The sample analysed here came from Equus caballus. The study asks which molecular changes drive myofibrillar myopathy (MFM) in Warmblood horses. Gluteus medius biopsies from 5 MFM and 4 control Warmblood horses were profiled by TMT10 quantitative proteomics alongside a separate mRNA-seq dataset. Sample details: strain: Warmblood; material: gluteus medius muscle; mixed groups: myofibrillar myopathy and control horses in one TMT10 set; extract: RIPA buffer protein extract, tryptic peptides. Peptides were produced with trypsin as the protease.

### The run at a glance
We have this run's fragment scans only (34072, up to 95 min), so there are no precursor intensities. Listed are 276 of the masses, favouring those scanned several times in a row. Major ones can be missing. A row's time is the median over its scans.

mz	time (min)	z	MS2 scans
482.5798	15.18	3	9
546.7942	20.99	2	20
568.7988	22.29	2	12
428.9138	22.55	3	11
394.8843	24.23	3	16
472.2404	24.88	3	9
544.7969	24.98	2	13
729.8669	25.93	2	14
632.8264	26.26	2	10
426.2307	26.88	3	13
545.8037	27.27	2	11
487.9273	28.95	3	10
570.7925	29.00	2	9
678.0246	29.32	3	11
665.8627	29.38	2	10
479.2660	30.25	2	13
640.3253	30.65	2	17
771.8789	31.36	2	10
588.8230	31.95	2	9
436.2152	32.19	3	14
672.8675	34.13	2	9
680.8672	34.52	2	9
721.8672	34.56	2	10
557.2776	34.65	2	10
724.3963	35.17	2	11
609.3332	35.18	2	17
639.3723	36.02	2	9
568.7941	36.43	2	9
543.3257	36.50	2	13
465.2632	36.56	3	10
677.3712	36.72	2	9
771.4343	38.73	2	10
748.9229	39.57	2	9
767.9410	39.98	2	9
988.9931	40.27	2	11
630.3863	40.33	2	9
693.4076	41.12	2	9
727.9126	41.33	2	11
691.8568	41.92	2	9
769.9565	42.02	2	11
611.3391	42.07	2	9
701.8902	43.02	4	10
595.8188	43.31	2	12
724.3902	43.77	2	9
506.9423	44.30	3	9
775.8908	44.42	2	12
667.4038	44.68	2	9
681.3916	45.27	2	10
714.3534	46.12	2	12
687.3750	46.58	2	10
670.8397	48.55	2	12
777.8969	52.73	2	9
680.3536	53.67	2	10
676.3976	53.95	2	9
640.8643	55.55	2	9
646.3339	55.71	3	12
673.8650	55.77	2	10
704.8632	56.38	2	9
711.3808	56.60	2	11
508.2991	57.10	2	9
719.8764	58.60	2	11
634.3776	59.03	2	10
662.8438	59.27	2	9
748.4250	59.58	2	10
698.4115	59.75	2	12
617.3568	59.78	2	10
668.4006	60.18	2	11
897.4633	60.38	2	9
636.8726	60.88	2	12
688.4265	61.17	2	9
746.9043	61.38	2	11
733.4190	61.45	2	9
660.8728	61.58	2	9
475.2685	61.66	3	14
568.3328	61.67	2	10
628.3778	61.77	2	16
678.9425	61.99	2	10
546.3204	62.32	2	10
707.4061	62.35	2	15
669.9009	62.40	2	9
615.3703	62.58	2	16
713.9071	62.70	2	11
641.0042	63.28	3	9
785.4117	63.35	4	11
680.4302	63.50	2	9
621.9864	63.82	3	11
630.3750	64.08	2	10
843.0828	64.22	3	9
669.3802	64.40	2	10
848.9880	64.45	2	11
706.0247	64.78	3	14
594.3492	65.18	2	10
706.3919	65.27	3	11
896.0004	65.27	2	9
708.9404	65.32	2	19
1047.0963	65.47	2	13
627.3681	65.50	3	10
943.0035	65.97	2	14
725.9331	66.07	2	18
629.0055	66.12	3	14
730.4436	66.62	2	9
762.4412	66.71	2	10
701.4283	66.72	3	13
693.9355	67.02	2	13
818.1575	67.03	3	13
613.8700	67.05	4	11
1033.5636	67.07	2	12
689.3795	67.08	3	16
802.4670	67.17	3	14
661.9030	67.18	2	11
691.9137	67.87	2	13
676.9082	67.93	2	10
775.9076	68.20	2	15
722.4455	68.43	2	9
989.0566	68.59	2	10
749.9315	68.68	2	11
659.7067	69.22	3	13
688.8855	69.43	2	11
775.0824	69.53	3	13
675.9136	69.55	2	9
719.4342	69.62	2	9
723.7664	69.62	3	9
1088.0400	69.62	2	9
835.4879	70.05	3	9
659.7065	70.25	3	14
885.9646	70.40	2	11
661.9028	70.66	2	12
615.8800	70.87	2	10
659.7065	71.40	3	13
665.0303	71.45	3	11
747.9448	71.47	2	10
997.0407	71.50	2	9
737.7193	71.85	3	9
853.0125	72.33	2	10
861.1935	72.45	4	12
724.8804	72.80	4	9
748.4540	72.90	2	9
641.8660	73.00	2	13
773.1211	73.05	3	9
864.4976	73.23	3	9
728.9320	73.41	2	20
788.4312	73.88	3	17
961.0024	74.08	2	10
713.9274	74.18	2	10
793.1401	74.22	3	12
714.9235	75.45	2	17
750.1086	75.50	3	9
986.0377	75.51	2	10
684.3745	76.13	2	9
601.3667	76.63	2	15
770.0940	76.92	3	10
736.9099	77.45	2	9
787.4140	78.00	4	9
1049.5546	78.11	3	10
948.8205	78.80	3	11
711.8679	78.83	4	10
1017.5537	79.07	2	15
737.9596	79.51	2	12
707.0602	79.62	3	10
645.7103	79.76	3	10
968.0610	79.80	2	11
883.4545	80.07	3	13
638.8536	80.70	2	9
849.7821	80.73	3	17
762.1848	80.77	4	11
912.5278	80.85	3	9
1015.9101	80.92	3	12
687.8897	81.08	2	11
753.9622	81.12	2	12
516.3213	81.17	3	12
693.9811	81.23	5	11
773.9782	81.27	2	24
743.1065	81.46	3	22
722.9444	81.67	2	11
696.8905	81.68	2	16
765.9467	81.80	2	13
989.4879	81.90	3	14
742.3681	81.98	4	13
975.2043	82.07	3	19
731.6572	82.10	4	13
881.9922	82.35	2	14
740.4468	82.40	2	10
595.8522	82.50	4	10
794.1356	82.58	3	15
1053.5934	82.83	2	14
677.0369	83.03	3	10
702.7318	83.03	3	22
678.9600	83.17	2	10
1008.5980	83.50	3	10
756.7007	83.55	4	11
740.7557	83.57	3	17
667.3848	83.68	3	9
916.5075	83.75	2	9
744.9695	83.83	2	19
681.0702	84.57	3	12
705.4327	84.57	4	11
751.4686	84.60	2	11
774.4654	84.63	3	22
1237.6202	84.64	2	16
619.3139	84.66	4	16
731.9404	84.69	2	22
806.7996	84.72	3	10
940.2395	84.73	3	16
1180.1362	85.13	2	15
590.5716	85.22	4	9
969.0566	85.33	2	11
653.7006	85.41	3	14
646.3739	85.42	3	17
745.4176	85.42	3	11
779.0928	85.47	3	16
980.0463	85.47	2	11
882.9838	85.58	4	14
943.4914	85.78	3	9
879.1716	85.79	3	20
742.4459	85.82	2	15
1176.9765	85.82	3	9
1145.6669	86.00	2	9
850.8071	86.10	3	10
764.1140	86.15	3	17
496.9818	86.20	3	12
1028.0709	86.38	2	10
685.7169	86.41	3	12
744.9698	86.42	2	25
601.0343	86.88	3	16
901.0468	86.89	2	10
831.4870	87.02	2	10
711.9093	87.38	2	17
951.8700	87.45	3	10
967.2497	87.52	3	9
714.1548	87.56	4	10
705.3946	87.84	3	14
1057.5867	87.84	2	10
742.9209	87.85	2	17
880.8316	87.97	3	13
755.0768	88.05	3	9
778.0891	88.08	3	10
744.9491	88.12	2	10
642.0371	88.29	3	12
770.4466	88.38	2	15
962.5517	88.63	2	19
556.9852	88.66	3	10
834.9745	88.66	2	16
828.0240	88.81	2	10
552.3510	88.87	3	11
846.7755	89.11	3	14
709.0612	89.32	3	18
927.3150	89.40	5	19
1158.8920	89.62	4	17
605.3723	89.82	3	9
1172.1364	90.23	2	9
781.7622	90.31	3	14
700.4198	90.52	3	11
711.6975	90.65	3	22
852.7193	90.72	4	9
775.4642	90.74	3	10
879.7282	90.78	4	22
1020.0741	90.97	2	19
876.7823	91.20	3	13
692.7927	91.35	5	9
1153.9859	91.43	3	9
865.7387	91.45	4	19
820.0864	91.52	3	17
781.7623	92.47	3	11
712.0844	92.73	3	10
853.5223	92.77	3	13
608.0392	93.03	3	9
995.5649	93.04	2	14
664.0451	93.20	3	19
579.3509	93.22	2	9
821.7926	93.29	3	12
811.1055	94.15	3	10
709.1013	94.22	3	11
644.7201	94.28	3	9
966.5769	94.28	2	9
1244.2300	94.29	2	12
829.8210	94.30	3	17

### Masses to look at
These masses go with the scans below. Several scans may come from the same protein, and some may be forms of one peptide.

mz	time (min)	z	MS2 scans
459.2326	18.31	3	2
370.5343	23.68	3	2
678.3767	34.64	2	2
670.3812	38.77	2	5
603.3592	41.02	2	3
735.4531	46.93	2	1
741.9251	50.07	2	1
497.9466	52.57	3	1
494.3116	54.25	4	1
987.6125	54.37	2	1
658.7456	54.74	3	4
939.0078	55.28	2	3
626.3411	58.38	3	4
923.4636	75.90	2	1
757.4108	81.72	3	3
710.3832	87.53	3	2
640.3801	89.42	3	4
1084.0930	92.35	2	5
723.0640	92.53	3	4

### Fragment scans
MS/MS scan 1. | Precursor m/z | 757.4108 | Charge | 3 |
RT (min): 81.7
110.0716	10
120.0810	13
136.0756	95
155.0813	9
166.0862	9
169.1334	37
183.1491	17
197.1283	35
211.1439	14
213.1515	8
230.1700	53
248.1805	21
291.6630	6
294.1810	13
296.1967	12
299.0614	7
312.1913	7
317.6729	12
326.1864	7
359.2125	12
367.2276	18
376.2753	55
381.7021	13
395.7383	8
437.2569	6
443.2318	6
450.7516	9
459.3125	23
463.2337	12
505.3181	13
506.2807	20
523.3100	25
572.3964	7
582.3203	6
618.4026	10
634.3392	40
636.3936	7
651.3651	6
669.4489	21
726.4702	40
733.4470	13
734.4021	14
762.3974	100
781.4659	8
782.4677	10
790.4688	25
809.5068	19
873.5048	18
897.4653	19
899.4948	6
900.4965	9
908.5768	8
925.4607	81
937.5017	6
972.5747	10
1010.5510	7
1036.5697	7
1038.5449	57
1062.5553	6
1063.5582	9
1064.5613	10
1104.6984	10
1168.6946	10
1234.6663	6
Proposed peptide: [TMT6plex]-EFQQYLPVVM[Oxidation]GPLM[Oxidation]K[TMT6plex]
Match confidence: near certain
Protein: Importin 5 (IPO5, F7C5S4)
Fragment assignments:
762.3974 b4+
136.0756 imm. Y
925.4607 b5+
1038.5449 b6+
376.2753 y1+
230.1700 intact tag
634.3392 b3+
726.4702 y5-CH4SO+
169.1334 internal PV-CO
197.1283 internal PV
790.4688 y5+
523.3100 y2+
459.3125 y2-CH4SO+
669.4489 y4-CH4SO+
506.2807 b2+
897.4653 a5+
367.2276 y4++
873.5048 y6-CH4SO+
183.1491 internal LP-CO
211.1439 internal LP
734.4021 a4+
733.4470 y4+
120.0810 imm. F
296.1967 internal PVV
359.2125 b1+
1168.6946 y9-CH4SO+
972.5747 y7-CH4SO+
155.0813 internal GP
395.7383 y5++
1036.5697 y7+
1010.5510 a6+
572.3964 y3-CH4SO+
636.3936 y3+
1234.6663 b8+
937.5017 y6+
443.2318 internal PVVM[Oxidation]
Likely interfering peptide: [TMT6plex]-HSQFIGYPITLYLEK[TMT6plex] (3+, m/z 756.43): y2+ 505.3181, b3+ 582.3203, y3+ 618.4026, y4+ 781.4659, b6+ 899.4948, b7+ 1062.5553

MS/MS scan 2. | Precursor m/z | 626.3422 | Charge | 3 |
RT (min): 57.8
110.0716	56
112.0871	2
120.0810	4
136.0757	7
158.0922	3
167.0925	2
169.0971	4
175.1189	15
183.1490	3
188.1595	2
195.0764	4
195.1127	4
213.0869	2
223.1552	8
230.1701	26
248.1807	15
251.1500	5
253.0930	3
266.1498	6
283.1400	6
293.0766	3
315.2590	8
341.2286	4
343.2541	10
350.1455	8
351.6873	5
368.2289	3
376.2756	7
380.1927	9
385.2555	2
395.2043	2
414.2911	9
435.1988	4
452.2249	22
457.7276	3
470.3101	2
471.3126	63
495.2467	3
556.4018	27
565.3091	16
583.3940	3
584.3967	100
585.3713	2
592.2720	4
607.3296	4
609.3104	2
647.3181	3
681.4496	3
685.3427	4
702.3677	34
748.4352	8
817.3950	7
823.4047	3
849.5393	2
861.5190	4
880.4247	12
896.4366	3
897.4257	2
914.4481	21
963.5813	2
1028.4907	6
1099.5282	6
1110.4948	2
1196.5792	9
Proposed peptide: [TMT6plex]-IAGLPPANPDHIGGYR
Match confidence: near certain
Protein: Solute carrier family 25 member 12 (SLC25A12, F6Z6J3)
Fragment assignments:
584.3967 b4+
471.3126 b3+
110.0716 imm. H
702.3677 y6+
556.4018 a4+
230.1701 intact tag
452.2249 y4+
914.4481 y8+
565.3091 y5+
175.1189 y1+
343.2541 b1+
1196.5792 y11+
380.1927 internal PPAN
414.2911 b2+
350.1455 internal PDH
315.2590 a1+
223.1552 internal HI-CO
817.3950 y7+
136.0757 imm. Y
266.1498 internal PPA
1028.4907 y9+
283.1400 internal PAN
1099.5282 y10+
251.1500 internal HI
351.6873 y6++
592.2720 internal PPANPD
435.1988 y4-NH3+
169.0971 internal PA
195.1127 internal PP
685.3427 y6-NH3+
253.0930 internal DH
647.3181 y12++
158.0922 y1-NH3+
896.4366 y8-H2O+
457.7276 y8++
681.4496 b5+
112.0871 imm. R-NH3
849.5393 b7+
963.5813 b8+
395.2043 y3+
213.0869 internal PD
897.4257 y8-NH3+
Likely interfering peptide: [TMT6plex]-YVDSEGHLYTVPIR (3+, m/z 626.66): y3+ 385.2555, y5+ 585.3713, b3+ 607.3296, y6+ 748.4352, b5+ 823.4047, y7+ 861.5190, b6+ 880.4247

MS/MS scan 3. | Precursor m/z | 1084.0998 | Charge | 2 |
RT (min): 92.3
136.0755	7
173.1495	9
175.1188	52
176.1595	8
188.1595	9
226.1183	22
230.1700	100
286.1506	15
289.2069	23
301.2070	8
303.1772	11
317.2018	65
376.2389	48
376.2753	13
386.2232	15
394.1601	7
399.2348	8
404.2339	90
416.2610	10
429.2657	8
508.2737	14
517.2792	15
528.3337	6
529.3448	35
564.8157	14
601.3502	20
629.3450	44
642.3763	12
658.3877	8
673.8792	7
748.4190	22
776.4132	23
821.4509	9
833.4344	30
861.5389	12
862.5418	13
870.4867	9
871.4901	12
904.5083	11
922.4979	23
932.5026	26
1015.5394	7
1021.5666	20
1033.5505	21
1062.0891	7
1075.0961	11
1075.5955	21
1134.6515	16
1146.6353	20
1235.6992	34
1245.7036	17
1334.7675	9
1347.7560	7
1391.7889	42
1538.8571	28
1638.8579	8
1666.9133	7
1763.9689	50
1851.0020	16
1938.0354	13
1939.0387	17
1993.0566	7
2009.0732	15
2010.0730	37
Proposed peptide: [TMT6plex]-SSPQFGVTLVTYELLQR
Match confidence: near certain
Protein: Solute carrier family 25 member 12 (SLC25A12, F6Z6J3)
Fragment assignments:
230.1700 intact tag
404.2339 b2+
317.2018 b1+
175.1188 y1+
1763.9689 y15+
376.2389 a2+
629.3450 b4+
1391.7889 y12+
529.3448 y4+
1235.6992 y10+
833.4344 b6+
1538.8571 y13+
932.5026 b7+
776.4132 b5+
289.2069 a1+
922.4979 y7+
748.4190 a5+
226.1183 internal PQ
1033.5505 b8+
1075.5955 p-NH3++
1146.6353 b9+
601.3502 a4+
1021.5666 y8+
1245.7036 b10+
1134.6515 y9+
1851.0020 y16+
286.1506 y2-NH3+
386.2232 b2-H2O+
904.5083 a7+
1075.0961 p-H2O++
303.1772 y2+
416.2610 y3+
821.4509 y6+
1334.7675 y11+
1638.8579 b13+
658.3877 y5+
399.2348 y3-NH3+
1666.9133 y14+
136.0755 imm. Y
394.1601 internal TYE
1015.5394 b8-H2O+

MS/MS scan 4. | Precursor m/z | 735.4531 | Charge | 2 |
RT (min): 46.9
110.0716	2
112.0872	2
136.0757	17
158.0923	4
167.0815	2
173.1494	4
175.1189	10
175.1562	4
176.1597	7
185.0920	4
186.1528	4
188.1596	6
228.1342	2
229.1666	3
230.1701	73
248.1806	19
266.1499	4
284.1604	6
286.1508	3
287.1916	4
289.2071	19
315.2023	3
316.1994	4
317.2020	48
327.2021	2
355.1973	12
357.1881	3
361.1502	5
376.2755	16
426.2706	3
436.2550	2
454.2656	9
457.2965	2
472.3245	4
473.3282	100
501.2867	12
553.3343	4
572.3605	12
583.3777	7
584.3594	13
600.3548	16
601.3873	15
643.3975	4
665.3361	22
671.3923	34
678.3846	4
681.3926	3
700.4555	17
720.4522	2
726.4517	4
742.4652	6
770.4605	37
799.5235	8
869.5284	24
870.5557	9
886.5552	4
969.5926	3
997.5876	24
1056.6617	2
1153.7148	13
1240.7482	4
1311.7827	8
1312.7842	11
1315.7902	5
Proposed peptide: [TMT6plex]-SPSVAVVQPK[TMT6plex]
Match confidence: near certain
Protein: Solute carrier family 25 member 12 (SLC25A12, F6Z6J3)
Fragment assignments:
473.3282 y2+
230.1701 intact tag
317.2020 b1+
770.4605 b6+
671.3923 b5+
997.5876 b8+
869.5284 b7+
289.2071 a1+
700.4555 y4+
600.3548 b4+
376.2755 y1+
601.3873 y3+
1153.7148 y9+
584.3594 y3-NH3+
572.3605 a4+
501.2867 b3+
355.1973 internal PSVA
870.5557 y6+
454.2656 internal PSVAV
799.5235 y5+
583.3777 y3-H2O+
284.1604 internal PSV
742.4652 a6+
266.1499 internal PSV-H2O
726.4517 p-H2O++
185.0920 internal PS
553.3343 internal PSVAVV
643.3975 a5+
969.5926 a8+
228.1342 internal VQ
167.0815 internal PS-H2O
327.2021 internal VVQ
1056.6617 y8+

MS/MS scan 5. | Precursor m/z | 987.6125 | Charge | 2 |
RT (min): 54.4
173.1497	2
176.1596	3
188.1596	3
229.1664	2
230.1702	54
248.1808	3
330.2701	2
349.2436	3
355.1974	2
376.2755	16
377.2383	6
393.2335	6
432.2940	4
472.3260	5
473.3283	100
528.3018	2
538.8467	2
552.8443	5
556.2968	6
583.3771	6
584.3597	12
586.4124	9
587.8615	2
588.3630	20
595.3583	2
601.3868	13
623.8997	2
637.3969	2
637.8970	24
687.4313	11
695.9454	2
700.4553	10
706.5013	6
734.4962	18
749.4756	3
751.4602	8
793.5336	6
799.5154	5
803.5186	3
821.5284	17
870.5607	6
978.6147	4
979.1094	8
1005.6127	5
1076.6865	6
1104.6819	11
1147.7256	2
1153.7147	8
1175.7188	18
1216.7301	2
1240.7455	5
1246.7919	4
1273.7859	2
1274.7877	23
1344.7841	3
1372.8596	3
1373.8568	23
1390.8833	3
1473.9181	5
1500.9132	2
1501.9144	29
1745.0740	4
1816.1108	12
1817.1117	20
Against scan 4, the neutral mass is about 504.32 Da heavier. The peaks in common include that scan's y1+, y2+, y3+, y4+, y6+ and y9+. Moved by the same mass: that scan's b1+ to 821.5284 (b3+ here), b3+ to 1005.6127 (b5+ here), b4+ to 1104.6819 (b6+ here), b5+ to 1175.7188 (b7+ here), b6+ to 1274.7877 (b8+ here).
Proposed peptide: [TMT6plex]-FK[TMT6plex]SPSVAVVQPK[TMT6plex]
Match confidence: near certain
Protein: Solute carrier family 25 member 12 (SLC25A12, F6Z6J3)
Fragment assignments:
473.3283 y2+
230.1702 intact tag
1501.9144 b10+
637.8970 b8++
1373.8568 b9+
1274.7877 b8+
588.3630 b7++
734.4962 b2+
1175.7188 b7+
821.5284 b3+
376.2755 y1+
601.3868 y3+
584.3597 y3-NH3+
1104.6819 b6+
687.4313 b9++
700.4553 y4+
1153.7147 y9+
751.4602 b10++
979.1094 p-NH3++
377.2383 b1+
583.3771 y3-H2O+
793.5336 a3+
706.5013 a2+
1076.6865 a6+
870.5607 y6+
1473.9181 a10+
552.8443 b6++
1005.6127 b5+
1240.7455 y10+
1246.7919 a8+
978.6147 p-H2O++
803.5186 b3-H2O+
349.2436 a1+
355.1974 internal PSVA
1147.7256 a7+

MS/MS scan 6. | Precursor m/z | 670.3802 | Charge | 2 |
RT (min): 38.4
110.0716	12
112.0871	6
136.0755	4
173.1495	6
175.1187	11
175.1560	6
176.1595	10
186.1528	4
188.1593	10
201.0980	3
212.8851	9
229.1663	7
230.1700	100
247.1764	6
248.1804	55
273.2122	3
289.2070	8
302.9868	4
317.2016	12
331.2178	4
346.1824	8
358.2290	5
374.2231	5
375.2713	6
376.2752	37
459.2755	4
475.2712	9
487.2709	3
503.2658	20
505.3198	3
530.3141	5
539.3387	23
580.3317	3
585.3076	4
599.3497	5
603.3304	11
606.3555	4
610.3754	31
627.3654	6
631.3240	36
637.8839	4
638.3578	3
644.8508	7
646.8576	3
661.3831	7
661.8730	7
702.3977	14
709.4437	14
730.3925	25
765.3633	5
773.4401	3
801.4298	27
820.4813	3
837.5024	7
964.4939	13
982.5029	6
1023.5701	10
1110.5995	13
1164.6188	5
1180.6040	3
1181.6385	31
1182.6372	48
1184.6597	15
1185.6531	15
Proposed peptide: [TMT6plex]-SGEQVAYK[TMT6plex]
Match confidence: near certain
Protein: Complement factor H (CFH, F6ZQ77)
Fragment assignments:
230.1700 intact tag
376.2752 y1+
631.3240 b4+
610.3754 y3+
801.4298 b6+
730.3925 b5+
539.3387 y2+
503.2658 b3+
702.3977 a5+
709.4437 y4+
964.4939 b7+
317.2016 b1+
603.3304 a4+
1023.5701 y7+
475.2712 a3+
289.2070 a1+
661.3831 p-H2O++
837.5024 y5+
661.8730 p-NH3++
374.2231 b2+
136.0755 imm. Y
773.4401 a6+
820.4813 y5-NH3+

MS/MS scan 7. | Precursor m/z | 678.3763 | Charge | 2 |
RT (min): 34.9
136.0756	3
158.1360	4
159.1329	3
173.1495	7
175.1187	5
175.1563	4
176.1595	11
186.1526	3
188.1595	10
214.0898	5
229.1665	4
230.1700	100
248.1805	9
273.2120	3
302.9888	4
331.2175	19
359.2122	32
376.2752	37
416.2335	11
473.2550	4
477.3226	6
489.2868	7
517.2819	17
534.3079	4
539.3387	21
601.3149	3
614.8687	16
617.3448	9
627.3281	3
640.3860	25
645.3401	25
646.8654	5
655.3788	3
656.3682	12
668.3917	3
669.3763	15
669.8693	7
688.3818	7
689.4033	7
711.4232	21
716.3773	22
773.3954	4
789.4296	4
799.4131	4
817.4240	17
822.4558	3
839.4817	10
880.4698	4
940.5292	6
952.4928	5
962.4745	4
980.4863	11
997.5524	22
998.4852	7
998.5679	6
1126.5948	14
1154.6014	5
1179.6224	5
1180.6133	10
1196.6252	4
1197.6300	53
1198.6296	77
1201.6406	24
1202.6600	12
Proposed peptide: [TMT6plex]-EGTQATYK[TMT6plex]
Match confidence: near certain
Protein: Complement factor H (CFH, F6ZQ77)
Fragment assignments:
230.1700 intact tag
376.2752 y1+
359.2122 b1+
645.3401 b4+
640.3860 y3+
997.5524 y7+
716.3773 b5+
711.4232 y4+
539.3387 y2+
331.2175 a1+
517.2819 b3+
817.4240 b6+
669.3763 p-H2O++
416.2335 b2+
980.4863 b7+
839.4817 y5+
617.3448 a4+
669.8693 p-NH3++
688.3818 a5+
489.2868 a3+
940.5292 y6+
952.4928 a7+
962.4745 b7-H2O+
789.4296 a6+
799.4131 b6-H2O+
822.4558 y5-NH3+
627.3281 b4-H2O+
136.0756 imm. Y

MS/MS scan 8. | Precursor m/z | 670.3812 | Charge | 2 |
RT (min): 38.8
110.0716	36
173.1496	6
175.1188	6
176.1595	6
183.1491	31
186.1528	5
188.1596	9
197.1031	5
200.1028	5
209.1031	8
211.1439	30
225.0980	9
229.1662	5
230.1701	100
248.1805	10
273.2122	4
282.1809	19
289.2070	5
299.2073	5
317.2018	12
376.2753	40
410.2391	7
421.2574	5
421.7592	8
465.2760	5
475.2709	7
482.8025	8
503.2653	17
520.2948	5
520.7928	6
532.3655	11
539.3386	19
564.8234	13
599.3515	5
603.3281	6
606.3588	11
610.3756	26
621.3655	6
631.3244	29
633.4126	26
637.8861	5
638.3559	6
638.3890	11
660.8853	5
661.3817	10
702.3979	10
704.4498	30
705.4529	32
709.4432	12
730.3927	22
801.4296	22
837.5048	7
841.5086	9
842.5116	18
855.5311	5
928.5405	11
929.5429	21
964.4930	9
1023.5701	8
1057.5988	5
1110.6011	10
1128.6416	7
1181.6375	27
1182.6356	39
The same precursor as scan 6 and at about the same time. Recurring here: that scan's b6+, b7+, y1+, y2+, y3+, y4+, y5+ and y7+.
Proposed peptide: [TMT6plex]-SGEQVAYK[TMT6plex]
Match confidence: near certain
Protein: Complement factor H (CFH, F6ZQ77)
Fragment assignments:
230.1701 intact tag
376.2753 y1+
631.3244 b4+
610.3756 y3+
801.4296 b6+
730.3927 b5+
539.3386 y2+
503.2653 b3+
317.2018 b1+
709.4432 y4+
661.3817 p-H2O++
702.3979 a5+
964.4930 b7+
1023.5701 y7+
475.2709 a3+
837.5048 y5+
603.3281 a4+
289.2070 a1+

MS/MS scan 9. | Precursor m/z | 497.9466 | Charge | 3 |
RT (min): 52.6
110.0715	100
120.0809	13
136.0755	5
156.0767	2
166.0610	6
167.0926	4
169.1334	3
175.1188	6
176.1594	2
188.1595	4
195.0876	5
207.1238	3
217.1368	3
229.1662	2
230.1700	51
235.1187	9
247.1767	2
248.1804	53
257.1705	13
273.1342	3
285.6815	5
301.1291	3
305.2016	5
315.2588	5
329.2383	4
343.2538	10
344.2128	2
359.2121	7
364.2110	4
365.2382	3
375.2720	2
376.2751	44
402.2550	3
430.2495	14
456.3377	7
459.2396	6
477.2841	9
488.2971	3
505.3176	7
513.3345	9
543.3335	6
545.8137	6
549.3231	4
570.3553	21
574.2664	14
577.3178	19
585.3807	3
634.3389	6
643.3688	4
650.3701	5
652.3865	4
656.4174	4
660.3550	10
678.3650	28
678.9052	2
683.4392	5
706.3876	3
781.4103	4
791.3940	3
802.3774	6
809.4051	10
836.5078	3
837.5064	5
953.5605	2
Proposed peptide: [TMT6plex]-EAFTMIGHK[TMT6plex]
Match confidence: near certain
Protein: Complement factor H (CFH, F6ZQ77)
Fragment assignments:
110.0715 imm. H
230.1700 intact tag
376.2751 y1+
678.3650 b4+
570.3553 y3+
577.3178 b3+
430.2495 b2+
257.1705 y2++
120.0809 imm. F
660.3550 b4-H2O+
809.4051 b5+
513.3345 y2+
359.2121 b1+
285.6815 y3++
650.3701 a4+
683.4392 y4+
195.0876 internal GH
167.0926 internal GH-CO
549.3231 a3+
781.4103 a5+
791.3940 b5-H2O+
402.2550 a2+

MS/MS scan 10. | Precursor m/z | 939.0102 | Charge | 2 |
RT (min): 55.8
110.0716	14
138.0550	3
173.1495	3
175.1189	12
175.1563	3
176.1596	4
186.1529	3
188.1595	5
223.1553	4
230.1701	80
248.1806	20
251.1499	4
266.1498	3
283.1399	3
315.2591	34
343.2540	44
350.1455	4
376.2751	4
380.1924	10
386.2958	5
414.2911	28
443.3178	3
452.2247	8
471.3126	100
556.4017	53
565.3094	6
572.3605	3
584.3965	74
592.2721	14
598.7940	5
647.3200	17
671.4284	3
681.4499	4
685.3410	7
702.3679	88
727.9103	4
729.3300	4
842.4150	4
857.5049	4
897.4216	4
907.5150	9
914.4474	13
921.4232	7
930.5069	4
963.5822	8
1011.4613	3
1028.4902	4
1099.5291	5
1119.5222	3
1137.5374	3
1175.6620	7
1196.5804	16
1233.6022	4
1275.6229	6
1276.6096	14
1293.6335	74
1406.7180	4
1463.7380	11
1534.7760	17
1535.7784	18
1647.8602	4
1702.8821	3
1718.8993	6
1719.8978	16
The same neutral mass as scan 2, at another charge, but 2 min earlier. Recurring here: scan 2's y4+, y5+, y6+, y8+, y9+, y10+, y11+ and y12++.
Proposed peptide: [TMT6plex]-IAGLPPANPDHIGGYR
Match confidence: near certain
Protein: Solute carrier family 25 member 12 (SLC25A12, F6Z6J3)
Fragment assignments:
471.3126 b3+
702.3679 y6+
230.1701 intact tag
1293.6335 y12+
584.3965 b4+
556.4017 a4+
343.2540 b1+
315.2591 a1+
414.2911 b2+
1535.7784 y15+ isotope
647.3200 y12++
1534.7760 y15+
1196.5804 y11+
592.2721 internal PPANPD
1276.6096 y12-NH3+
110.0716 imm. H
914.4474 y8+
175.1189 y1+
1463.7380 y14+
380.1924 internal PPAN
452.2247 y4+
963.5822 b8+
685.3410 y6-NH3+
1175.6620 b10+
565.3094 y5+
1275.6229 y12-H2O+
598.7940 y11++
386.2958 a2+
1099.5291 y10+
1028.4902 y9+
251.1499 internal HI
223.1553 internal HI-CO
350.1455 internal PDH
681.4499 b5+
897.4216 y8-NH3+
930.5069 p-NH3++
1406.7180 y13+
443.3178 a3+
1011.4613 y9-NH3+
283.1399 internal PAN
266.1498 internal PPA

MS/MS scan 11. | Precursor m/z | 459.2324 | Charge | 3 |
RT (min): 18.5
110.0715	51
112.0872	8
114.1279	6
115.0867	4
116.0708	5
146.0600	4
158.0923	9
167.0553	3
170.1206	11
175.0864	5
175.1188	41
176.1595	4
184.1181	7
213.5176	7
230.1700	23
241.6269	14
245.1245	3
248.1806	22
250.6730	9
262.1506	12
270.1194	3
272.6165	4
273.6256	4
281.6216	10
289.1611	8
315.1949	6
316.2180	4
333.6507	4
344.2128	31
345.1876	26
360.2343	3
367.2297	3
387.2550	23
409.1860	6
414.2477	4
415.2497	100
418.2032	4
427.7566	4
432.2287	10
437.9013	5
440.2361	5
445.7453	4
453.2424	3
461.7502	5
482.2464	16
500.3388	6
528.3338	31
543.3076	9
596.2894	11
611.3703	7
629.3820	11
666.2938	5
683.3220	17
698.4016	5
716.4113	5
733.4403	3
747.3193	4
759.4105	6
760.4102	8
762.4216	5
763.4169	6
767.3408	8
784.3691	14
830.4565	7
Proposed peptide: [TMT6plex]-NAITSNHM[Oxidation]SR
Match confidence: near certain
Protein: Complement factor H (CFH, F6ZQ77)
Fragment assignments:
415.2497 b2+
110.0715 imm. H
175.1188 y1+
528.3338 b3+
344.2128 b1+
345.1876 y3-CH4SO+
387.2550 a2+
230.1700 intact tag
683.3220 y6-CH4SO+
482.2464 y4-CH4SO+
784.3691 y7-CH4SO+
241.6269 y4-CH4SO++
262.1506 y2+
629.3820 b4+
596.2894 y5-CH4SO+
158.0923 y1-NH3+
112.0872 imm. R-NH3
611.3703 b4-H2O+
830.4565 b6+
409.1860 y3+
500.3388 a3+
437.9013 p-CH4SO+++
716.4113 b5+
698.4016 b5-H2O+
273.6256 y4++
316.2180 a1+
747.3193 y6+
245.1245 y2-NH3+

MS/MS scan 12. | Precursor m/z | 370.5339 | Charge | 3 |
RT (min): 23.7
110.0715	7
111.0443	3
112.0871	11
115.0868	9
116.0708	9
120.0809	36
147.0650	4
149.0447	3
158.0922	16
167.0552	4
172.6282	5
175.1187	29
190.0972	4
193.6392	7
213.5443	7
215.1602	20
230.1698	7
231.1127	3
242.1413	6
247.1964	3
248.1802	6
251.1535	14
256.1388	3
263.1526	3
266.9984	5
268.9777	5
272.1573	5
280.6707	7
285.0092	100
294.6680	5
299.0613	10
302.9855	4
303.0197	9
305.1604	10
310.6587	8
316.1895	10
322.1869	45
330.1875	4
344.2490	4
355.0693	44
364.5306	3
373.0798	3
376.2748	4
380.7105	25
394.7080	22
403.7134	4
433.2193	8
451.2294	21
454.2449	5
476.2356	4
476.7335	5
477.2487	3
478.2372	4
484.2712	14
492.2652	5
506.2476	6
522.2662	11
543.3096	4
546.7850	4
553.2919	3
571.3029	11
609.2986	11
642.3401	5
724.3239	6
Proposed peptide: [TMT6plex]-RDSAEFR
Match confidence: near certain
Protein: Complement factor H (CFH, F6ZQ77)
Fragment assignments:
322.1869 y2+
120.0809 imm. F
175.1187 y1+
394.7080 b5++
451.2294 y3+
158.0922 y1-NH3+
484.2712 b2-NH3+
251.1535 b2++
112.0871 imm. R-NH3
609.2986 y5+
522.2662 y4+
571.3029 b3-NH3+
305.1604 y2-NH3+
433.2193 y3-H2O+
193.6392 b1++
230.1698 intact tag
724.3239 y6+
294.6680 b3++
642.3401 b4-NH3+
330.1875 b4++
364.5306 p-H2O+++

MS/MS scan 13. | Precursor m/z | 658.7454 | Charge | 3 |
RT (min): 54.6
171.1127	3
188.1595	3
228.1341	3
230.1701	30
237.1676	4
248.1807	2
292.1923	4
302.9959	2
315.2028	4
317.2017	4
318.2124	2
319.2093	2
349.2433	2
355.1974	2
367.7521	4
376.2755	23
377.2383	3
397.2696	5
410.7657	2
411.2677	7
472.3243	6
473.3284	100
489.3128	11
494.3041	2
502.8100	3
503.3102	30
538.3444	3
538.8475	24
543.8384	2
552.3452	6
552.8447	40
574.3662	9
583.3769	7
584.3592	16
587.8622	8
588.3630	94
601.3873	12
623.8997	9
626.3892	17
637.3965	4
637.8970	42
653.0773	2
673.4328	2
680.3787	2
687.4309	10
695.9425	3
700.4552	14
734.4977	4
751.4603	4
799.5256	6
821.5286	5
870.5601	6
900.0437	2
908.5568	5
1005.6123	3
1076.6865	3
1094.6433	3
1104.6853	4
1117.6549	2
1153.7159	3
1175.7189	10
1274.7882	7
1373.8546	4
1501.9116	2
Same neutral mass as scan 5, in a different charge state and at about the same time. Shared peaks include scan 5's b10+, b10++, y1+, y2+, y3+, y4+, y6+ and y9+.
Proposed peptide: [TMT6plex]-FK[TMT6plex]SPSVAVVQPK[TMT6plex]
Match confidence: near certain
Protein: Solute carrier family 25 member 12 (SLC25A12, F6Z6J3)
Fragment assignments:
473.3284 y2+
588.3630 b7++
637.8970 b8++
552.8447 b6++
230.1701 intact tag
503.3102 b5++
376.2755 y1+
584.3592 y3-NH3+
700.4552 y4+
601.3873 y3+
1175.7189 b7+
687.4309 b9++
411.2677 b3++
583.3769 y3-H2O+
1274.7882 b8+
870.5601 y6+
799.5256 y5+
821.5286 b3+
237.1676 y2++
367.7521 b2++
1104.6853 b6+
734.4977 b2+
751.4603 b10++
1373.8546 b9+
1005.6123 b5+
1153.7159 y9+
171.1127 internal VA
228.1341 internal VQ
1076.6865 a6+
377.2383 b1+
543.8384 b6-H2O++
494.3041 b5-H2O++
1501.9116 b10+
349.2433 a1+
653.0773 p-NH3+++
355.1974 internal PSVA

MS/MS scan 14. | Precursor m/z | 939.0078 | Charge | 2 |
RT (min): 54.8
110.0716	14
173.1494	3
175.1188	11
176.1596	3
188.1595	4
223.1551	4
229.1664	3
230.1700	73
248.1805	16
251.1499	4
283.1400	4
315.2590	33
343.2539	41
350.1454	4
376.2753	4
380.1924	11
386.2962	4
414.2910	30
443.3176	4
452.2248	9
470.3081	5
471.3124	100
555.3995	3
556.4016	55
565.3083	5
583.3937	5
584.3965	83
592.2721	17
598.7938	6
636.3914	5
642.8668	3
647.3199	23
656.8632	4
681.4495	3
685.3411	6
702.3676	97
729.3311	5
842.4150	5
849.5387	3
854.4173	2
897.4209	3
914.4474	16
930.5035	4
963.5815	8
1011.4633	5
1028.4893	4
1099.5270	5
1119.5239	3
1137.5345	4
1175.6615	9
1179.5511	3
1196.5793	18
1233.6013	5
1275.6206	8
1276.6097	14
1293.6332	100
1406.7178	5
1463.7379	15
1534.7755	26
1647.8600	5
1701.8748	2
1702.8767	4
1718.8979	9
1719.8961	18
Same neutral mass as scan 2, at another charge, but 3 min earlier. Recurring here: scan 2's y4+, y5+, y6+, y8+, y9+, y10+, y11+ and y12++.
Proposed peptide: [TMT6plex]-IAGLPPANPDHIGGYR
Match confidence: near certain
Protein: Solute carrier family 25 member 12 (SLC25A12, F6Z6J3)
Fragment assignments:
1293.6332 y12+
471.3124 b3+
702.3676 y6+
584.3965 b4+
230.1700 intact tag
556.4016 a4+
343.2539 b1+
315.2590 a1+
414.2910 b2+
1534.7755 y15+
647.3199 y12++
1196.5793 y11+
592.2721 internal PPANPD
914.4474 y8+
1463.7379 y14+
1276.6097 y12-NH3+
110.0716 imm. H
380.1924 internal PPAN
175.1188 y1+
1175.6615 b10+
452.2248 y4+
1275.6206 y12-H2O+
963.5815 b8+
685.3411 y6-NH3+
598.7938 y11++
1406.7178 y13+
1099.5270 y10+
565.3083 y5+
1011.4633 y9-NH3+
1028.4893 y9+
386.2962 a2+
656.8632 b11++
251.1499 internal HI
930.5035 p-NH3++
283.1400 internal PAN
443.3176 a3+
223.1551 internal HI-CO
350.1454 internal PDH
681.4495 b5+
897.4209 y8-NH3+
1179.5511 y11-NH3+
849.5387 b7+

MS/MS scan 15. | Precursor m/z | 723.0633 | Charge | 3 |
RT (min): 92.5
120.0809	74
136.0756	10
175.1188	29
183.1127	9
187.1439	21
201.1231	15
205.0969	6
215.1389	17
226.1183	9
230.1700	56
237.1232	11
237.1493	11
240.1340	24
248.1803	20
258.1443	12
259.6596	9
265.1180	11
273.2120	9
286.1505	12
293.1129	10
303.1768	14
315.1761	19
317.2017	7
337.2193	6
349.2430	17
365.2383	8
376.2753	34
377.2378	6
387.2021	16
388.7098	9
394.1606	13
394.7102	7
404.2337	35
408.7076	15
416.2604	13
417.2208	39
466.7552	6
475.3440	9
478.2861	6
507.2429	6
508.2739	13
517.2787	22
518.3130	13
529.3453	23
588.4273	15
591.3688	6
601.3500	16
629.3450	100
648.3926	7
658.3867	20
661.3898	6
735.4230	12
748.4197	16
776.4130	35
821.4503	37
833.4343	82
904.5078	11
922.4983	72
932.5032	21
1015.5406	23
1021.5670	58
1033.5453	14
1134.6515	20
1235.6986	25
Same neutral mass as scan 3, in a different charge state and at about the same time. Shared peaks include that scan's y3+, y4+, y5+, y6+, y7+, y8+, y9+ and y10+.
Proposed peptide: [TMT6plex]-SSPQFGVTLVTYELLQR
Match confidence: near certain
Protein: Solute carrier family 25 member 12 (SLC25A12, F6Z6J3)
Fragment assignments:
629.3450 b4+
833.4343 b6+
120.0809 imm. F
922.4983 y7+
1021.5670 y8+
230.1700 intact tag
821.4503 y6+
404.2337 b2+
776.4130 b5+
175.1188 y1+
1235.6986 y10+
240.1340 internal GVT-H2O
1015.5406 b8-H2O+
529.3453 y4+
187.1439 internal TL-CO
932.5032 b7+
1134.6515 y9+
658.3867 y5+
215.1389 internal TL
601.3500 a4+
748.4197 a5+
201.1231 internal VT
303.1768 y2+
1033.5453 b8+
416.2604 y3+
394.1606 internal TYE
258.1443 internal GVT
286.1505 y2-NH3+
904.5078 a7+
265.1180 internal TY
237.1232 internal TY-CO
136.0756 imm. Y
293.1129 internal YE
226.1183 internal PQ
183.1127 internal VT-H2O
317.2017 b1+
507.2429 internal TYEL
205.0969 internal FG

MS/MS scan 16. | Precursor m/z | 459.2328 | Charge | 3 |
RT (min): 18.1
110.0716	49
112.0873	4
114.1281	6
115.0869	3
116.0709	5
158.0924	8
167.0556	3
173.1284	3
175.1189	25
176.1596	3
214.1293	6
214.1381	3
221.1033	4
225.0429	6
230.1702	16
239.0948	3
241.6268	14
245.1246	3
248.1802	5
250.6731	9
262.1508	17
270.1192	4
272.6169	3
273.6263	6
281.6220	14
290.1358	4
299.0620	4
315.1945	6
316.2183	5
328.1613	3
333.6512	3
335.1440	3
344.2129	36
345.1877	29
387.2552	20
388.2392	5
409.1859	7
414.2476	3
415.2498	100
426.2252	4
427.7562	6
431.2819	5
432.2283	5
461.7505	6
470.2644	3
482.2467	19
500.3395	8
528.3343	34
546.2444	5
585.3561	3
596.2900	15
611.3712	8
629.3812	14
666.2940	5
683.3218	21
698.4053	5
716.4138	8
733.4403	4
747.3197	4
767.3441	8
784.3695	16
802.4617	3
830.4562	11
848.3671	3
The same precursor as scan 11 and at about the same time. Shared peaks include that scan's b4+, b5+, b6+, y1+, y2+, y3+, y4++ and y6+.
Proposed peptide: [TMT6plex]-NAITSNHM[Oxidation]SR
Match confidence: near certain
Protein: Complement factor H (CFH, F6ZQ77)
Fragment assignments:
415.2498 b2+
110.0716 imm. H
344.2129 b1+
528.3343 b3+
345.1877 y3-CH4SO+
175.1189 y1+
683.3218 y6-CH4SO+
387.2552 a2+
482.2467 y4-CH4SO+
262.1508 y2+
230.1702 intact tag
784.3695 y7-CH4SO+
596.2900 y5-CH4SO+
241.6268 y4-CH4SO++
629.3812 b4+
830.4562 b6+
716.4138 b5+
611.3712 b4-H2O+
158.0924 y1-NH3+
500.3395 a3+
409.1859 y3+
273.6263 y4++
698.4053 b5-H2O+
546.2444 y4+
316.2183 a1+
112.0873 imm. R-NH3
747.3197 y6+
245.1246 y2-NH3+
848.3671 y7+
802.4617 a6+

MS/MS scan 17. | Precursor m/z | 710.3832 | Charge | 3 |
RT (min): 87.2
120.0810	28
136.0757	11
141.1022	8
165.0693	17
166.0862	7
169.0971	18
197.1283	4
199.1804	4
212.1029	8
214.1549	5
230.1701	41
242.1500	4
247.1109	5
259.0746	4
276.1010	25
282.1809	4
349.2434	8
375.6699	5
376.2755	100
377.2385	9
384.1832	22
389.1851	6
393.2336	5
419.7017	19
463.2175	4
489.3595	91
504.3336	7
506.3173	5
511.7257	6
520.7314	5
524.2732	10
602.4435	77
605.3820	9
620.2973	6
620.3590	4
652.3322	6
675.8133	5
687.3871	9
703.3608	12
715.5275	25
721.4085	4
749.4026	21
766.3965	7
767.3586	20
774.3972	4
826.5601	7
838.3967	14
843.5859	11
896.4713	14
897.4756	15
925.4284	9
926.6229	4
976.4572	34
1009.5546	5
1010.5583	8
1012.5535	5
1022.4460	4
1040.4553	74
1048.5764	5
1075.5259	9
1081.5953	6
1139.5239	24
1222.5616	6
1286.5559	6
Proposed peptide: [TMT6plex]-FM[Oxidation]QDASDVM[Oxidation]QLLLK[TMT6plex]
Match confidence: near certain
Protein: Importin 5 (IPO5, F7C5S4)
Fragment assignments:
376.2755 y1+
489.3595 y2+
602.4435 y3+
1040.4553 b7+
230.1701 intact tag
976.4572 b7-CH4SO+
120.0810 imm. F
276.1010 internal M[Oxidation]Q
715.5275 y4+
1139.5239 b8+
767.3586 b4+
838.3967 b5+
703.3608 b4-CH4SO+
843.5859 y5+
524.2732 b2+
377.2385 b1+
1075.5259 b8-CH4SO+
925.4284 b6+
349.2434 a1+
826.5601 y5-NH3+
652.3322 b3+
1286.5559 b9+
389.1851 internal M[Oxidation]QL
1222.5616 b9-CH4SO+
214.1549 internal QL-CO
247.1109 internal VM[Oxidation]
926.6229 y6-CH4SO+
1022.4460 b7-H2O+
774.3972 b5-CH4SO+
242.1500 internal QL

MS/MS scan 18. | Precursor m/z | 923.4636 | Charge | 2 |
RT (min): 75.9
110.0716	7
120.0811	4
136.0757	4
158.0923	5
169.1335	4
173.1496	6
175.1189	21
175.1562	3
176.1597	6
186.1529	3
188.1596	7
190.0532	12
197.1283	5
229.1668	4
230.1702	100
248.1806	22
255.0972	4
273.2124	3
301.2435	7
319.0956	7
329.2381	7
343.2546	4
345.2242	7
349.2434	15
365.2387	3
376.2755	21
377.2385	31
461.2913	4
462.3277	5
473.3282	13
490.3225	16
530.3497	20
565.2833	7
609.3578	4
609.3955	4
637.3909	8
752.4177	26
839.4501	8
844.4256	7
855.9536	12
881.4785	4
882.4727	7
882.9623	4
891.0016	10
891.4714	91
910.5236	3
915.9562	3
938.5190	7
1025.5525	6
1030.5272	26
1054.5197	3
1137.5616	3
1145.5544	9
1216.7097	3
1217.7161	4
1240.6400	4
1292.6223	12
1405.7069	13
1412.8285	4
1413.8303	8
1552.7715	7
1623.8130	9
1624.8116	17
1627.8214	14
Proposed peptide: [TMT6plex]-FLFDSVSSQNM[Oxidation]GLR
Match confidence: near certain
Protein: Importin 5 (IPO5, F7C5S4)
Fragment assignments:
230.1702 intact tag
891.4714 p-CH4SO++
377.2385 b1+
1030.5272 y10-CH4SO+
752.4177 b4+
175.1189 y1+
490.3225 b2+
349.2434 a1+
1405.7069 y13-CH4SO+
1292.6223 y12-CH4SO+
1145.5544 y11-CH4SO+
839.4501 b5+
637.3909 b3+
345.2242 y3+
938.5190 b6+
844.4256 y8-CH4SO+
1025.5525 b7+
462.3277 a2+
158.0923 y1-NH3+
120.0811 imm. F
609.3955 a3+
1240.6400 b9+
910.5236 a6+

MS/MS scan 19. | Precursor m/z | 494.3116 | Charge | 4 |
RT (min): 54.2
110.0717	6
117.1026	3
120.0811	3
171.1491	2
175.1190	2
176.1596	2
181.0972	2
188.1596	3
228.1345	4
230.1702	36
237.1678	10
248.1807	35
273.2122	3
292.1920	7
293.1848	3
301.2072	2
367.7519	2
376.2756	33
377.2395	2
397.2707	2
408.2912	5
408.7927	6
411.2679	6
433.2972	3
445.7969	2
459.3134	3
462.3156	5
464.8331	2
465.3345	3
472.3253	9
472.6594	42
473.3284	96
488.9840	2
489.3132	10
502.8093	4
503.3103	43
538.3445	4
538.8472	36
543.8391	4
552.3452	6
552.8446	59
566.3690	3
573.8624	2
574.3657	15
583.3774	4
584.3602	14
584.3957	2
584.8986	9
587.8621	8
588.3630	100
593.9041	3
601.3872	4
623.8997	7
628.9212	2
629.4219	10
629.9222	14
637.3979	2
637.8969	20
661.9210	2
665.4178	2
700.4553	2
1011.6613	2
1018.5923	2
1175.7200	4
Same neutral mass as scan 13, in a different charge state and at about the same time. The peaks in common include that scan's b7+, b7++, b8++, y1+, y2+, y2++, y3+ and y4+.
Proposed peptide: [TMT6plex]-FK[TMT6plex]SPSVAVVQPK[TMT6plex]
Match confidence: near certain
Protein: Solute carrier family 25 member 12 (SLC25A12, F6Z6J3)
Fragment assignments:
588.3630 b7++
473.3284 y2+
552.8446 b6++
503.3103 b5++
230.1702 intact tag
376.2756 y1+
637.8969 b8++
584.3602 y3-NH3+
237.1678 y2++
411.2679 b3++
228.1345 internal VQ
583.3774 y3-H2O+
543.8391 b6-H2O++
601.3872 y3+
1175.7200 b7+
120.0811 imm. F
700.4553 y4+
377.2395 b1+
367.7519 b2++

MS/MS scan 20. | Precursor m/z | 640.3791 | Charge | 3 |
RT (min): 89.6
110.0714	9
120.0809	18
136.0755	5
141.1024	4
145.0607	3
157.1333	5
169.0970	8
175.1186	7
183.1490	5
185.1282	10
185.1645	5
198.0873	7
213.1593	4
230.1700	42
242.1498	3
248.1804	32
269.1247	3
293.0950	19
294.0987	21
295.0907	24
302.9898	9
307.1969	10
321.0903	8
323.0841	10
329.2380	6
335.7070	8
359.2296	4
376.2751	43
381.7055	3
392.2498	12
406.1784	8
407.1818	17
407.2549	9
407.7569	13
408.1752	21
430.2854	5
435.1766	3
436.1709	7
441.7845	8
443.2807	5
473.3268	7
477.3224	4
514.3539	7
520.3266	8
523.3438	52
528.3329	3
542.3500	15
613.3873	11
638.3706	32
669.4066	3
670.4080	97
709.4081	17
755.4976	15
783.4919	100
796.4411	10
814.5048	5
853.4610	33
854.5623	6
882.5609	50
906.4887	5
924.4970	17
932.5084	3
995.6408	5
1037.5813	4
Proposed peptide: [TMT6plex]-VNVAGLVLAGSADFK[TMT6plex]
Match confidence: near certain
Protein: Eukaryotic peptide chain release factor subunit 1 (ETF1, F6PU05)
Fragment assignments:
783.4919 b6+
670.4080 b5+
523.3438 y2+
882.5609 b7+
376.2751 y1+
230.1700 intact tag
853.4610 y6+
638.3706 y3+
120.0809 imm. F
709.4081 y4+
924.4970 y7+
755.4976 a6+
542.3500 b3+
613.3873 b4+
185.1282 internal LA
796.4411 y5+
514.3539 a3+
854.5623 a7+
329.2380 b1+
995.6408 b8+
906.4887 y7-H2O+
157.1333 internal LA-CO
443.2807 b2+
185.1645 internal LV-CO
213.1593 internal LV
1037.5813 y8+
145.0607 internal GS
242.1498 internal AGL

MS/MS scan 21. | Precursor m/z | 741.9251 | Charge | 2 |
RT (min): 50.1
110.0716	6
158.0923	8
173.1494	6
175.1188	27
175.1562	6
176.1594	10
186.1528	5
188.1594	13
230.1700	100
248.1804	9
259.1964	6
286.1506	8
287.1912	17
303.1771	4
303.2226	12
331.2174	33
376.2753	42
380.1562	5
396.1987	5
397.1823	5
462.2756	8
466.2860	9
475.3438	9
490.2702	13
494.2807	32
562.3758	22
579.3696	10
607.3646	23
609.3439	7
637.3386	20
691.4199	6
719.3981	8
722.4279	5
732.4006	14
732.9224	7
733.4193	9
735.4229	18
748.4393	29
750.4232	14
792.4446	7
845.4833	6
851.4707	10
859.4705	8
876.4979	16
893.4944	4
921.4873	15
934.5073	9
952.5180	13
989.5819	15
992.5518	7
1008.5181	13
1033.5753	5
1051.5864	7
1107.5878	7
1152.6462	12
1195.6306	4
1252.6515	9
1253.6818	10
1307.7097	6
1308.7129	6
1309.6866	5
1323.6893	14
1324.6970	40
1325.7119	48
Proposed peptide: [TMT6plex]-TYLQGESVK[TMT6plex]
Match confidence: near certain
Protein: Complement factor H (CFH, F6ZQ77)
Fragment assignments:
230.1700 intact tag
376.2753 y1+
331.2174 b1+
494.2807 b2+
748.4393 y5+
607.3646 b3+
562.3758 y3+
735.4229 b4+
876.4979 y6+
921.4873 b6+
989.5819 y7+
1008.5181 b7+
1152.6462 y8+
303.2226 a1+
579.3696 a3+
475.3438 y2+
733.4193 p-NH3++
466.2860 a2+
859.4705 y6-NH3+
1107.5878 b8+
732.9224 p-H2O++
792.4446 b5+
691.4199 y4+
893.4944 a6+

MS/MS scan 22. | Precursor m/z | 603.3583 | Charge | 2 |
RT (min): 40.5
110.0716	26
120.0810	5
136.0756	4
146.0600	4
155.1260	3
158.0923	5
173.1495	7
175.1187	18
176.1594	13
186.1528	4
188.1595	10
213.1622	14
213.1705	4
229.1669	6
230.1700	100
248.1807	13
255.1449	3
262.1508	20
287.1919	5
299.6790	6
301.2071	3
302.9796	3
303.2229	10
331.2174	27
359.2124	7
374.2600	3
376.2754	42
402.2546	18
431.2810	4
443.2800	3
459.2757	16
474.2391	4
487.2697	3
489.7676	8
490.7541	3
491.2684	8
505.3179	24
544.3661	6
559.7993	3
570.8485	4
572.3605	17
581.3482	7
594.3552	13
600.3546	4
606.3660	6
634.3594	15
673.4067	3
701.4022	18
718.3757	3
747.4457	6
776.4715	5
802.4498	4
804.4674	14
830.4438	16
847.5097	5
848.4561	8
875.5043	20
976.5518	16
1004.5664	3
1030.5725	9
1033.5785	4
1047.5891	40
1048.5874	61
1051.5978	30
Proposed peptide: [TMT6plex]-TAGLEEK[TMT6plex]
Match confidence: near certain
Protein: Importin 5 (IPO5, F7C5S4)
Fragment assignments:
230.1700 intact tag
376.2754 y1+
331.2174 b1+
505.3179 y2+
875.5043 y6+
701.4022 b5+
402.2546 b2+
572.3605 b4+
830.4438 b6+
459.2757 b3+
634.3594 y3+
804.4674 y5+
594.3552 p-H2O++
303.2229 a1+
747.4457 y4+
544.3661 a4+
802.4498 a6+
431.2810 a3+
673.4067 a5+
374.2600 a2+

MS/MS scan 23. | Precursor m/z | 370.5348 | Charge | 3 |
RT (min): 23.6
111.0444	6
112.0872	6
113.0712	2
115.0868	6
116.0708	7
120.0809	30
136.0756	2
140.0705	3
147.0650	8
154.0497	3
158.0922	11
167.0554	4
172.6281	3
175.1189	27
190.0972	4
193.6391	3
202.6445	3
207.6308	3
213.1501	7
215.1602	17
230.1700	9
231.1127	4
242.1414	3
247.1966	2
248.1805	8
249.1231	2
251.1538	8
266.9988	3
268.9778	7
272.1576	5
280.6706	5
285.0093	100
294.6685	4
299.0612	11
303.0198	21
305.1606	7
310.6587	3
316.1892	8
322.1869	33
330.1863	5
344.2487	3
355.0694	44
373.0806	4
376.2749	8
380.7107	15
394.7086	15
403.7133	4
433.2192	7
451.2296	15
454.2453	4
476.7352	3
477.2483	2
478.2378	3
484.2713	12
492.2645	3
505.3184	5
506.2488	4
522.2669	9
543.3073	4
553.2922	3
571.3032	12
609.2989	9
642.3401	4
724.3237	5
Same precursor as scan 12 and at about the same time. Recurring here: that scan's b4++, b5++, y1+, y2+, y3+, y4+, y5+ and y6+.
Proposed peptide: [TMT6plex]-RDSAEFR
Match confidence: near certain
Protein: Complement factor H (CFH, F6ZQ77)
Fragment assignments:
322.1869 y2+
120.0809 imm. F
175.1189 y1+
451.2296 y3+
394.7086 b5++
571.3032 b3-NH3+
484.2713 b2-NH3+
158.0922 y1-NH3+
609.2989 y5+
230.1700 intact tag
522.2669 y4+
251.1538 b2++
433.2192 y3-H2O+
305.1606 y2-NH3+
112.0872 imm. R-NH3
330.1863 b4++
724.3237 y6+
294.6685 b3++
642.3401 b4-NH3+
193.6391 b1++

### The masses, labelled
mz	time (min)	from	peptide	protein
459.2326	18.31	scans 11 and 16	[TMT6plex]-NAITSNHM[Oxidation]SR	CFH
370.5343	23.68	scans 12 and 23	[TMT6plex]-RDSAEFR	CFH
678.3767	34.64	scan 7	[TMT6plex]-EGTQATYK[TMT6plex]	CFH
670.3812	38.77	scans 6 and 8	[TMT6plex]-SGEQVAYK[TMT6plex]	CFH
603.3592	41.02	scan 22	[TMT6plex]-TAGLEEK[TMT6plex]	IPO5
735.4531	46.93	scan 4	[TMT6plex]-SPSVAVVQPK[TMT6plex]	SLC25A12
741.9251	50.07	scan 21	[TMT6plex]-TYLQGESVK[TMT6plex]	CFH
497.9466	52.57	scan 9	[TMT6plex]-EAFTMIGHK[TMT6plex]	CFH
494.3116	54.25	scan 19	[TMT6plex]-FK[TMT6plex]SPSVAVVQPK[TMT6plex]	SLC25A12
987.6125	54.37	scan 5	[TMT6plex]-FK[TMT6plex]SPSVAVVQPK[TMT6plex]	SLC25A12
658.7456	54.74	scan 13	[TMT6plex]-FK[TMT6plex]SPSVAVVQPK[TMT6plex]	SLC25A12
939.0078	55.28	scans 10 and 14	[TMT6plex]-IAGLPPANPDHIGGYR	SLC25A12
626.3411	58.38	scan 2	[TMT6plex]-IAGLPPANPDHIGGYR	SLC25A12
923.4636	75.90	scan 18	[TMT6plex]-FLFDSVSSQNM[Oxidation]GLR	IPO5
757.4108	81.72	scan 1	[TMT6plex]-EFQQYLPVVM[Oxidation]GPLM[Oxidation]K[TMT6plex]	IPO5
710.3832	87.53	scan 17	[TMT6plex]-FM[Oxidation]QDASDVM[Oxidation]QLLLK[TMT6plex]	IPO5
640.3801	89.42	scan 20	[TMT6plex]-VNVAGLVLAGSADFK[TMT6plex]	ETF1
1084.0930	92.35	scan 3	[TMT6plex]-SSPQFGVTLVTYELLQR	SLC25A12
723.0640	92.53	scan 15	[TMT6plex]-SSPQFGVTLVTYELLQR	SLC25A12

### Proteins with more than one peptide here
- Scans 1, 17, 18 and 22: 4 peptides of Importin 5 (IPO5, F7C5S4). These scans cover residues 210-223, 675-688, 720-734 and 774-780 of its 1199 residues.
- Scans 2, 3, 4, 5, 10, 13, 14, 15 and 19: 4 peptides of Solute carrier family 25 member 12 (SLC25A12, F6Z6J3). These scans cover residues 601-617, 639-654 and 674-685 of its 691 residues.
- Scans 6, 7, 8, 9, 11, 12, 16, 21 and 23: 6 peptides of Complement factor H (CFH, F6ZQ77). These scans cover residues 52-59, 413-421, 670-678, 965-972, 1011-1020 and 1163-1169 of its 1191 residues.